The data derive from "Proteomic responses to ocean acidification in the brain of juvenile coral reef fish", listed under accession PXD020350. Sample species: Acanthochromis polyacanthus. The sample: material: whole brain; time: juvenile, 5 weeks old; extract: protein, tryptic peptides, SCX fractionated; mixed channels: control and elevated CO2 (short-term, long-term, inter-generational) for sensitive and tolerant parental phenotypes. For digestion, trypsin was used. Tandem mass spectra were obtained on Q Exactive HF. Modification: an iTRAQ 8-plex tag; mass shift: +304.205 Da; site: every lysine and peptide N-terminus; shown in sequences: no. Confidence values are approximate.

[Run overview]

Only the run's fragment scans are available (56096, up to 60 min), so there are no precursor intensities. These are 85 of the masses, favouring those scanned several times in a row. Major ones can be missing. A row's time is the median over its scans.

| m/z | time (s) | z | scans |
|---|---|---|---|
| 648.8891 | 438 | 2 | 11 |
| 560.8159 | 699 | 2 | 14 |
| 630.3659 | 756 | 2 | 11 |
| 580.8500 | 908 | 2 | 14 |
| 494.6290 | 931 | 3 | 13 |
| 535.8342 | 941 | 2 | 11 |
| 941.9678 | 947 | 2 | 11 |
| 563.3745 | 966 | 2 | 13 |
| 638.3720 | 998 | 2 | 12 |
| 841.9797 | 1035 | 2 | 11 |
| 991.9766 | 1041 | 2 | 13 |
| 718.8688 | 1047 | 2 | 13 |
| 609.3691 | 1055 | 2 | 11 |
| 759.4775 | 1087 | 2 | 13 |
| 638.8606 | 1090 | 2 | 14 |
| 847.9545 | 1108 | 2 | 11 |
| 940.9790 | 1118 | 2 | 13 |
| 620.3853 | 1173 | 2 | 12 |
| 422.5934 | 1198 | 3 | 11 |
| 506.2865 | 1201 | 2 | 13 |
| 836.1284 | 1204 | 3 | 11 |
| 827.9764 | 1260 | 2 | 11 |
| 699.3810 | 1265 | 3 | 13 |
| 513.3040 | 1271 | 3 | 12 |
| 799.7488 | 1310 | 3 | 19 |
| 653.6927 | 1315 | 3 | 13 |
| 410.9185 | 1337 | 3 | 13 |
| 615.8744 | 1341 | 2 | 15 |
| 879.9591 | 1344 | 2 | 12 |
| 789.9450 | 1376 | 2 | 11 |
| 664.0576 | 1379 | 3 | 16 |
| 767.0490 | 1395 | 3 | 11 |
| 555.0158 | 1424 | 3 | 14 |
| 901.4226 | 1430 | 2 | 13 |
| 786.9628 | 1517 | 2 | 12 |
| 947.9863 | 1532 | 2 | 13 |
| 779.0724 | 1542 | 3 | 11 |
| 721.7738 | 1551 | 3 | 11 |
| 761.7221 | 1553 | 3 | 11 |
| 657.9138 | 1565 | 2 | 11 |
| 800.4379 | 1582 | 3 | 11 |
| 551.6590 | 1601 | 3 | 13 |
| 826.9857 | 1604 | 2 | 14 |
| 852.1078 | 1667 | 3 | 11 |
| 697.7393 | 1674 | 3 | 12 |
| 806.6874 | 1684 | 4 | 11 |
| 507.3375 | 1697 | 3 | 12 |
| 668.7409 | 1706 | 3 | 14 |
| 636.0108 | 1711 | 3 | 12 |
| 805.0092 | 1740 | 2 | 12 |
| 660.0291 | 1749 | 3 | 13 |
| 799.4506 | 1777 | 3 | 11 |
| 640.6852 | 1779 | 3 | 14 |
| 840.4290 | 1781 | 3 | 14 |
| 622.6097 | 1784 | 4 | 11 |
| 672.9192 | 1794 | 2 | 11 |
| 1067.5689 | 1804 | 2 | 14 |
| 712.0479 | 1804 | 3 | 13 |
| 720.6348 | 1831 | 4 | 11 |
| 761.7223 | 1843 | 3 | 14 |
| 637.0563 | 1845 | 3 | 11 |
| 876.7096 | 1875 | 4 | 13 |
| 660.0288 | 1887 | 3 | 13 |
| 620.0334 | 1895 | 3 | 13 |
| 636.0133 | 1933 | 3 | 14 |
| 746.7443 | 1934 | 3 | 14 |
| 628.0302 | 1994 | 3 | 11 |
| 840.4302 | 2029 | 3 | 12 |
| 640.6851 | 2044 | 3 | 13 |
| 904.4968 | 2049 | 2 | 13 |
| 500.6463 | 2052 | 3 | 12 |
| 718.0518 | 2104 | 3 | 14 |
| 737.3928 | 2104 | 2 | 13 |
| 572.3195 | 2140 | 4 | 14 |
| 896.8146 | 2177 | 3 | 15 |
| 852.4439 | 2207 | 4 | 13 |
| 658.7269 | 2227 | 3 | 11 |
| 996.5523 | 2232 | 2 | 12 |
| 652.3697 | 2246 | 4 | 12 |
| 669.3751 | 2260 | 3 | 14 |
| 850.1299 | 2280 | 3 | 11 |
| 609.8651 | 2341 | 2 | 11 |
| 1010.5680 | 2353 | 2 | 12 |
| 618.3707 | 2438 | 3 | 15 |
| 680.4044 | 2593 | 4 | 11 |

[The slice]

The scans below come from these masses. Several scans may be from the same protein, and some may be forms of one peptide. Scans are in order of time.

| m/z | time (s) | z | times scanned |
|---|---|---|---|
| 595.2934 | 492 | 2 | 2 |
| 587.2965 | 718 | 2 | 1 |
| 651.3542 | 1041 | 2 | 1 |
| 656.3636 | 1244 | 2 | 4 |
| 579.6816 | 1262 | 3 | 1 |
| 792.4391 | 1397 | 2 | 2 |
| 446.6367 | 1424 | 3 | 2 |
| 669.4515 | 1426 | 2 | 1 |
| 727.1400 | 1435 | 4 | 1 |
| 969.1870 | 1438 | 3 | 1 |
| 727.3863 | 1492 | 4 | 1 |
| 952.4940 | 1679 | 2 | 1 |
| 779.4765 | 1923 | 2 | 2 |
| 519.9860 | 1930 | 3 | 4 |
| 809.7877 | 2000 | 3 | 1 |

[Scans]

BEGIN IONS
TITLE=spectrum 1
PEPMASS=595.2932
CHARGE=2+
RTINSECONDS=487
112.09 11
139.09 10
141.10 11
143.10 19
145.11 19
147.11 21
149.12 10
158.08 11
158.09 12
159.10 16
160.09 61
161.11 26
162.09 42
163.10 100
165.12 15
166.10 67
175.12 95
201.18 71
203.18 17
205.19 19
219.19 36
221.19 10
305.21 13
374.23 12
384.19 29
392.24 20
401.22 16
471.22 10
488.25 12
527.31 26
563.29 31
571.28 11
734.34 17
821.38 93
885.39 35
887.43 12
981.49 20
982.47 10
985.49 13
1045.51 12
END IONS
Proposed peptide: SYM(+15.99)SPER
Match probability: 99%
What each peak is:
mz,ion
112.09,R-NH3 immonium
158.09,y1-NH3
175.12,y1
305.21,cleaved tag
384.19,y3-NH3
392.24,b1
401.22,y3
471.22,y4-NH3
488.25,y4
527.31,a2
563.29,prec-CH4SO 2+
571.28,y5-CH4SO
734.34,y6-CH4SO

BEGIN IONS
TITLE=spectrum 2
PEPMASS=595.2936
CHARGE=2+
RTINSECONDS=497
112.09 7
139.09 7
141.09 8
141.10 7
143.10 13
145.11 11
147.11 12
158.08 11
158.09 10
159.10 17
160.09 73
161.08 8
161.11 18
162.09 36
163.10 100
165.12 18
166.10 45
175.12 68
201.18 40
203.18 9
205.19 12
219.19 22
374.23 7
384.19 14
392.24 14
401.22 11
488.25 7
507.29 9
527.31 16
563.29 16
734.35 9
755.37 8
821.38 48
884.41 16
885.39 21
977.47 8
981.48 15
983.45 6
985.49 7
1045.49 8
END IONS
The same precursor as scan 1 and at about the same time. Shared peaks include that scan's b1, y1, y3 and y4.
Proposed peptide: SYM(+15.99)SPER
Match probability: 98%
What each peak is:
mz,ion
112.09,R-NH3 immonium
158.09,y1-NH3
175.12,y1
384.19,y3-NH3
392.24,b1
401.22,y3
488.25,y4
527.31,a2
563.29,prec-CH4SO 2+
734.35,y6-CH4SO

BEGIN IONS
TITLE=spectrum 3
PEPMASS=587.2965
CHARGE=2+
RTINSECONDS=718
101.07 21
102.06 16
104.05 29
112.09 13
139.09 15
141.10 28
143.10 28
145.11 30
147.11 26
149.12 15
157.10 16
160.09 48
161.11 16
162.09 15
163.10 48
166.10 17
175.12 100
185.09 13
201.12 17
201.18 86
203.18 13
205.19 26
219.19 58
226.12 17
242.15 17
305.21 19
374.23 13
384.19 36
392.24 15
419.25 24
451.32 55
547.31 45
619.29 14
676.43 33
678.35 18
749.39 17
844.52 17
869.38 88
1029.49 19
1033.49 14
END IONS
Proposed peptide: SYMSPER
Match probability: 95%
What each peak is:
mz,ion
102.06,E immonium
104.05,M immonium
112.09,R-NH3 immonium
175.12,y1
305.21,cleaved tag
384.19,y3-NH3
392.24,b1
619.29,y5

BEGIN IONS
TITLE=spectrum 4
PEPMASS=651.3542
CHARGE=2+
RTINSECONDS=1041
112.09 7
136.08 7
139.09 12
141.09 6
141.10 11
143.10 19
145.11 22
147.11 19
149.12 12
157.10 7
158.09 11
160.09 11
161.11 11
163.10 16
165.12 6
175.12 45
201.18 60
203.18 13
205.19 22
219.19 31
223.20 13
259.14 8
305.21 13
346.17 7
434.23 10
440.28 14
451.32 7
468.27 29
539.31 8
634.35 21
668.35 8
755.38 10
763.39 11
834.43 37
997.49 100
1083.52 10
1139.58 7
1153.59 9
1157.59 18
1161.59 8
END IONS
Proposed peptide: YAESLASTR
Match probability: 99%
What each peak is:
mz,ion
112.09,R-NH3 immonium
136.08,Y immonium
158.09,y1-NH3
175.12,y1
259.14,y2-NH3
305.21,cleaved tag
346.17,y3-NH3
434.23,y4
440.28,a1
468.27,b1
539.31,b2
634.35,y6
668.35,b3
755.38,b4
763.39,y7
834.43,y8

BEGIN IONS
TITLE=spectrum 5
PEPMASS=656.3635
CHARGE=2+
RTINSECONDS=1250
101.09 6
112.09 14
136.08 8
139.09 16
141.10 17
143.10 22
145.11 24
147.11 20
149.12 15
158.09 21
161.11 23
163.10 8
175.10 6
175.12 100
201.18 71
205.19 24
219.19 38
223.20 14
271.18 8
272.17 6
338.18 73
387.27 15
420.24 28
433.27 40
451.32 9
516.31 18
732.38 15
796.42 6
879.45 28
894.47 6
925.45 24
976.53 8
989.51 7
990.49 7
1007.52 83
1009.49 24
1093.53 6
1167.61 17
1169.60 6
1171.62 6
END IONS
Proposed peptide: QFSEEVLR
Match probability: 99%
What each peak is:
mz,ion
112.09,R-NH3 immonium
158.09,y1-NH3
175.12,y1
271.18,y2-NH3
387.27,y3
433.27,b1
516.31,y4
732.38,y6
796.42,b4
879.45,y7
925.45,b5

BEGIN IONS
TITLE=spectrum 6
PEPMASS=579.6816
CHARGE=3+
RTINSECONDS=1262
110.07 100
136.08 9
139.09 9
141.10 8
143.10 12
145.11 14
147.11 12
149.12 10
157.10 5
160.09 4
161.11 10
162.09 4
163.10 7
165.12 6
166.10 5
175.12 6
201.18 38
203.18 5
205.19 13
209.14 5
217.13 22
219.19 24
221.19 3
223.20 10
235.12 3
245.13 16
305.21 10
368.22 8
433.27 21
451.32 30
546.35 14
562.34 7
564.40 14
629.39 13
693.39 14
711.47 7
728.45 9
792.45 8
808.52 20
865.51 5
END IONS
Proposed peptide: QLM(+15.99)VHPFIK
Match probability: 99%
What each peak is:
mz,ion
110.07,H immonium
217.13,int PF-CO
235.12,int HP
245.13,int PF
305.21,cleaved tag
433.27,b1
451.32,y1
546.35,b2
564.40,y2
629.39,b3-CH4SO
693.39,b3
711.47,y3
792.45,b4
808.52,y4

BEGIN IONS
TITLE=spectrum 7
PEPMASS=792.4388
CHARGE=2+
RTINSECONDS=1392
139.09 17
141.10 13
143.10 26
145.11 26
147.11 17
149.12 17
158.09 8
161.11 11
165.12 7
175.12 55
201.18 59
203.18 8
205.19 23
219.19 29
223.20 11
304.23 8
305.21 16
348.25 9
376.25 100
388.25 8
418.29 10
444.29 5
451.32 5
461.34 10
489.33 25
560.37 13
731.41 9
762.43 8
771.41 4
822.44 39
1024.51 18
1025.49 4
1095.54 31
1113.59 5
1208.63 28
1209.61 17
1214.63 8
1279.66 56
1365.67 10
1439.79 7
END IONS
Proposed peptide: AIASDGSSFVVAR
Match probability: 99%
What each peak is:
mz,ion
158.09,y1-NH3
175.12,y1
305.21,cleaved tag
348.25,a1
376.25,b1
444.29,y4
461.34,a2
489.33,b2
560.37,b3
762.43,b5
822.44,y8
1024.51,y10
1095.54,y11
1208.63,y12

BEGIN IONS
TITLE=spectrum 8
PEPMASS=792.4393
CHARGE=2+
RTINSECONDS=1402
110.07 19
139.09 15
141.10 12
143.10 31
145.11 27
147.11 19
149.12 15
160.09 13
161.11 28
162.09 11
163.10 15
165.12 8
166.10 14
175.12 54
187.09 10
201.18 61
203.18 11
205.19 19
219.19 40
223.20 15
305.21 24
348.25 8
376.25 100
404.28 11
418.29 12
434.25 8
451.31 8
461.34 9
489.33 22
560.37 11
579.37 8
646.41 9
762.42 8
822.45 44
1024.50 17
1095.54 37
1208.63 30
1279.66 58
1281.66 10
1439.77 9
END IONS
Same precursor as scan 7 and at about the same time. Shared peaks include scan 7's b2, b3, b5, y1, y8, y10, y11 and y12.
Proposed peptide: AIASDGSSFVVAR
Match probability: 90%
What each peak is:
mz,ion
175.12,y1
305.21,cleaved tag
348.25,a1
376.25,b1
461.34,a2
489.33,b2
560.37,b3
762.42,b5
822.45,y8
1024.50,y10
1095.54,y11
1208.63,y12

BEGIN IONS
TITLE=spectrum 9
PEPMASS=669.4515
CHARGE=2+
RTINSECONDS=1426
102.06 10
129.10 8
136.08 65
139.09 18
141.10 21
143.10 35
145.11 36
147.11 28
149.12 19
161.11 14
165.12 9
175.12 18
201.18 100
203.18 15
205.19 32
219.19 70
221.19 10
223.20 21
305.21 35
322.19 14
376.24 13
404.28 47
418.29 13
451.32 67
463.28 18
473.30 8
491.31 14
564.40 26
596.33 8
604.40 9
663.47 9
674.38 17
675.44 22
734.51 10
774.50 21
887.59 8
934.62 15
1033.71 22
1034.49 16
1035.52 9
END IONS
Proposed peptide: VSIAVIK
Match probability: 99%
What each peak is:
mz,ion
305.21,cleaved tag
404.28,b1
451.32,y1
473.30,b2-H2O
491.31,b2
564.40,y2
604.40,b3
663.47,y3
675.44,b4
734.51,y4
774.50,b5
887.59,b6
934.62,y6

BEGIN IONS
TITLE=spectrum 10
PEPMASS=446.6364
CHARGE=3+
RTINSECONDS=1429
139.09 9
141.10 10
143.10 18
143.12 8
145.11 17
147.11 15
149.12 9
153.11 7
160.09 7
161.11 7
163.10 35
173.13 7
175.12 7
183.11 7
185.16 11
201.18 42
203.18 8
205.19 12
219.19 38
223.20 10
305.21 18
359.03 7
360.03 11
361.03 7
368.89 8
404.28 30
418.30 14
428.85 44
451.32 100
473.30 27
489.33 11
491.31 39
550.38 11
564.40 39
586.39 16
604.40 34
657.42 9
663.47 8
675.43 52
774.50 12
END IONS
Same neutral mass as scan 9, in a different charge state and at about the same time. The peaks in common include scan 9's b1, b2, b3, b4, b5, y1, y2 and y3.
Proposed peptide: VSIAVIK
Match probability: 99%
What each peak is:
mz,ion
305.21,cleaved tag
404.28,b1
451.32,y1
473.30,b2-H2O
491.31,b2
564.40,y2
586.39,b3-H2O
604.40,b3
657.42,b4-H2O
663.47,y3
675.43,b4
774.50,b5

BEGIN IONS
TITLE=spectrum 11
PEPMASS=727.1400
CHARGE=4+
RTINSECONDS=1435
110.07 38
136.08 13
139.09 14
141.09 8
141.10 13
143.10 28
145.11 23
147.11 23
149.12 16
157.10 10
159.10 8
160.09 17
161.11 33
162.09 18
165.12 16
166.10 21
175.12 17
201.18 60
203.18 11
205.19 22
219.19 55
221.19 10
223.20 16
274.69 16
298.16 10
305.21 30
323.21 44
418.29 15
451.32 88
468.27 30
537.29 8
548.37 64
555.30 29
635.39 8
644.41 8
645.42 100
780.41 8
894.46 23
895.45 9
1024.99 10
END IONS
Proposed peptide: YSPAGNITNQGHFENNVLPPK
Match probability: 90%
What each peak is:
mz,ion
110.07,H immonium
136.08,Y immonium
274.69,y2 2+
305.21,cleaved tag
323.21,y3 2+
451.32,y1
468.27,b1
537.29,b2-H2O
548.37,y2
555.30,b2
645.42,y3
780.41,b5
894.46,b6
1024.99,b16 2+

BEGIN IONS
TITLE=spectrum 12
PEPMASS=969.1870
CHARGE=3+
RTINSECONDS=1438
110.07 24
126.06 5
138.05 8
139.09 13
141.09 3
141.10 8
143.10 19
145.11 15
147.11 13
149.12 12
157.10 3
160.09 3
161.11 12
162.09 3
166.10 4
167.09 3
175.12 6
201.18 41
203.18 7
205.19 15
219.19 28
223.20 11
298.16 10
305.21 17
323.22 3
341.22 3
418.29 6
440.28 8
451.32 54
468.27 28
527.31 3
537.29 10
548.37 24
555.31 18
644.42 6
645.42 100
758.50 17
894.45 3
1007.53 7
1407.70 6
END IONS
Same neutral mass as scan 11, at another charge and at about the same time. Shared peaks include that scan's b1, b2, b6, y1, y2, y3 and y3 2+.
Proposed peptide: YSPAGNITNQGHFENNVLPPK
Match probability: 90%
What each peak is:
mz,ion
110.07,H immonium
305.21,cleaved tag
323.22,y3 2+
440.28,a1
451.32,y1
468.27,b1
527.31,a2
537.29,b2-H2O
548.37,y2
555.31,b2
645.42,y3
758.50,y4
894.45,b6
1007.53,b7
1407.70,b11

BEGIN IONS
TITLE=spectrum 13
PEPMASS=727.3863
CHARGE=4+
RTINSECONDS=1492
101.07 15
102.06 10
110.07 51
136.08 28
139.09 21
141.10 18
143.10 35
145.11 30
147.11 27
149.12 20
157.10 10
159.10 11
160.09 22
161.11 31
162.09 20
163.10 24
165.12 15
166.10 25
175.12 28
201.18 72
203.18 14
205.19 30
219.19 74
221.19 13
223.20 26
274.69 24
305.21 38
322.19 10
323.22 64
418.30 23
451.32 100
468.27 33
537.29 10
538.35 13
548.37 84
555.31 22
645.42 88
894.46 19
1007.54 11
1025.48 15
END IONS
Proposed peptide: YSPAGNITNQGHFENN(+0.98)VLPPK
Match probability: 30%
Runners-up: YSPAGNITN(+0.98)QGHFENNVLPPK, 25%; YSPAGNITNQGHFEN(+0.98)NVLPPK, 20%; YSPAGNITNQ(+0.98)GHFENNVLPPK, 10%; none of these, 15%
The site of the modification is ambiguous.
What each peak is (best match):
mz,ion
101.07,Q immonium
102.06,E immonium
110.07,H immonium
136.08,Y immonium
274.69,y2 2+
305.21,cleaved tag
323.22,y3 2+
451.32,y1
468.27,b1
537.29,b2-H2O
548.37,y2
555.31,b2
645.42,y3
894.46,b6
1007.54,b7
1025.48,b16 2+

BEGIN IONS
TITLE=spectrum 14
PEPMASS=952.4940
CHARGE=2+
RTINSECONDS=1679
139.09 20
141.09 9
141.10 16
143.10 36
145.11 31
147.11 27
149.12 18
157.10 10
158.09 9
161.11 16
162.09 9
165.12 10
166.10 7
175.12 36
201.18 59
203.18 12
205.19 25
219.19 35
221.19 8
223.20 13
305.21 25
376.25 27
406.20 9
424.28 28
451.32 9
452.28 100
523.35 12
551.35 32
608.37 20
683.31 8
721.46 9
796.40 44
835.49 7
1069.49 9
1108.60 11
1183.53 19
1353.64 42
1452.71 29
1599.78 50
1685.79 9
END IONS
Proposed peptide: FVGINASDINYSSGR
Match probability: 99%
What each peak is:
mz,ion
157.10,int VG
158.09,y1-NH3
175.12,y1
305.21,cleaved tag
406.20,y4
424.28,a1
452.28,b1
523.35,a2
551.35,b2
608.37,b3
683.31,y6
721.46,b4
796.40,y7
835.49,b5
1069.49,y10
1108.60,b8
1183.53,y11
1353.64,y13
1452.71,y14

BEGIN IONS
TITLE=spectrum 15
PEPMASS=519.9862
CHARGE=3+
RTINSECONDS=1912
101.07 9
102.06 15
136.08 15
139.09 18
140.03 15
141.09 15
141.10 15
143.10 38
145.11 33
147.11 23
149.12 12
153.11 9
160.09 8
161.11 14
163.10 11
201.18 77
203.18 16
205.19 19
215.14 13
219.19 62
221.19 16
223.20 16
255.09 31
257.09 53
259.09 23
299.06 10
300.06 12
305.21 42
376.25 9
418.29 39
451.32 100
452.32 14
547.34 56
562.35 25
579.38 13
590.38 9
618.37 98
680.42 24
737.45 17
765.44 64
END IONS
Proposed peptide: LEAFLTQK
Match probability: 99%
What each peak is:
mz,ion
101.07,Q immonium
102.06,E immonium
305.21,cleaved tag
418.29,b1
451.32,y1
547.34,b2
562.35,y2-NH3
579.38,y2
590.38,a3
618.37,b3
680.42,y3
737.45,a4
765.44,b4

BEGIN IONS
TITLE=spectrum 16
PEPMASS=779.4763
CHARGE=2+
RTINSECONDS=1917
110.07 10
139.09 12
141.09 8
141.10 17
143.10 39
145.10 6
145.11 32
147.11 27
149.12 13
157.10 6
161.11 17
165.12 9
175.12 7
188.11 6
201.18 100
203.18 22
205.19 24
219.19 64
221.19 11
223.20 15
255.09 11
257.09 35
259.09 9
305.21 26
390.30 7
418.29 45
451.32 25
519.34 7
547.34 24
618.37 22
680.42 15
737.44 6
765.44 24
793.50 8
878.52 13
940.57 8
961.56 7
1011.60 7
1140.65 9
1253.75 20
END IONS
The same neutral mass as scan 15, in a different charge state and at about the same time. Recurring here: scan 15's b1, b2, b3, b4, y1 and y3.
Proposed peptide: LEAFLTQK
Match probability: 99%
What each peak is:
mz,ion
305.21,cleaved tag
390.30,a1
418.29,b1
451.32,y1
519.34,a2
547.34,b2
618.37,b3
680.42,y3
737.44,a4
765.44,b4
793.50,y4
878.52,b5
940.57,y5
961.56,b6-H2O
1011.60,y6
1140.65,y7

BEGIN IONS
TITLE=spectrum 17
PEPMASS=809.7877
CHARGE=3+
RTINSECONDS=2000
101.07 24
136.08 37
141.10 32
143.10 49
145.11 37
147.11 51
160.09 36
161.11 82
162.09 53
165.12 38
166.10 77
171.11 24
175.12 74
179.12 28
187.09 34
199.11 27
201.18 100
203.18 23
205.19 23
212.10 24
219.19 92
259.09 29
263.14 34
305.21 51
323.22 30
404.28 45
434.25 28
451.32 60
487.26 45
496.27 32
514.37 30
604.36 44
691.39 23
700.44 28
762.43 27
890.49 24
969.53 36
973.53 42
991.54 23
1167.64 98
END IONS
Proposed peptide: EAVSAQTVAVPTPGDADLLIR
Match probability: 99%
What each peak is:
mz,ion
101.07,Q immonium
175.12,y1
305.21,cleaved tag
434.25,b1
514.37,y4
604.36,b3
691.39,b4
700.44,y6
762.43,b5
890.49,b6
969.53,y9
973.53,b7-H2O
991.54,b7
1167.64,y11

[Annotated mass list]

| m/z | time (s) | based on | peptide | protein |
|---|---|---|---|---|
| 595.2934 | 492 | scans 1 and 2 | SYM(+15.99)SPER | Dual specificity mitogen-activated protein kinase kinase 1 (A0A3Q1ERL9) |
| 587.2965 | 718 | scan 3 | SYMSPER | Dual specificity mitogen-activated protein kinase kinase 1 (A0A3Q1ERL9) |
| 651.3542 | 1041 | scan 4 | YAESLASTR | Golgi-associated plant pathogenesis-related protein 1 (A0A3Q1G5F1) |
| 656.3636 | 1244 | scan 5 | QFSEEVLR | Golgi-associated plant pathogenesis-related protein 1 (A0A3Q1G5F1) |
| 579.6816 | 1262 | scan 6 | QLM(+15.99)VHPFIK | Dual specificity mitogen-activated protein kinase kinase 1 (A0A3Q1ERL9) |
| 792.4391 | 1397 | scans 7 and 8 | AIASDGSSFVVAR | Golgi-associated plant pathogenesis-related protein 1 (A0A3Q1G5F1) |
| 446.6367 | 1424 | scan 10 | VSIAVIK | Dual specificity mitogen-activated protein kinase kinase 1 (A0A3Q1ERL9) |
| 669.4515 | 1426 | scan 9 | VSIAVIK | Dual specificity mitogen-activated protein kinase kinase 1 (A0A3Q1ERL9) |
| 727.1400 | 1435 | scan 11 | YSPAGNITNQGHFENNVLPPK | Golgi-associated plant pathogenesis-related protein 1 (A0A3Q1G5F1) |
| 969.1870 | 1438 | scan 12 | YSPAGNITNQGHFENNVLPPK | Golgi-associated plant pathogenesis-related protein 1 (A0A3Q1G5F1) |
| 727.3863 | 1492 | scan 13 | YSPAGNITNQGHFENN(+0.98)VLPPK (site uncertain) | Golgi-associated plant pathogenesis-related protein 1 (A0A3Q1G5F1) |
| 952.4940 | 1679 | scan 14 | FVGINASDINYSSGR | 15-oxoprostaglandin 13-reductase (A0A3Q1EJT2) |
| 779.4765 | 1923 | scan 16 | LEAFLTQK | Dual specificity mitogen-activated protein kinase kinase 1 (A0A3Q1ERL9) |
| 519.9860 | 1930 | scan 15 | LEAFLTQK | Dual specificity mitogen-activated protein kinase kinase 1 (A0A3Q1ERL9) |
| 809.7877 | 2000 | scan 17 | EAVSAQTVAVPTPGDADLLIR | 15-oxoprostaglandin 13-reductase (A0A3Q1EJT2) |

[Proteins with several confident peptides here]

- Scans 1, 2, 3, 6, 9, 10, 15 and 16: 4 peptides of Dual specificity mitogen-activated protein kinase kinase 1 (A0A3Q1ERL9). These scans cover residues 51-58, 170-176, 229-235 and 356-364 of its 395 residues.
- Scans 4, 5, 7, 8, 11, 12 and 13: 4 peptides of Golgi-associated plant pathogenesis-related protein 1 (A0A3Q1G5F1). These scans cover residues 8-15, 42-50 and 120-153 of its 156 residues.
- Scans 14 and 17: 2 peptides of 15-oxoprostaglandin 13-reductase (A0A3Q1EJT2). These scans cover residues 77-97 and 100-114 of its 408 residues.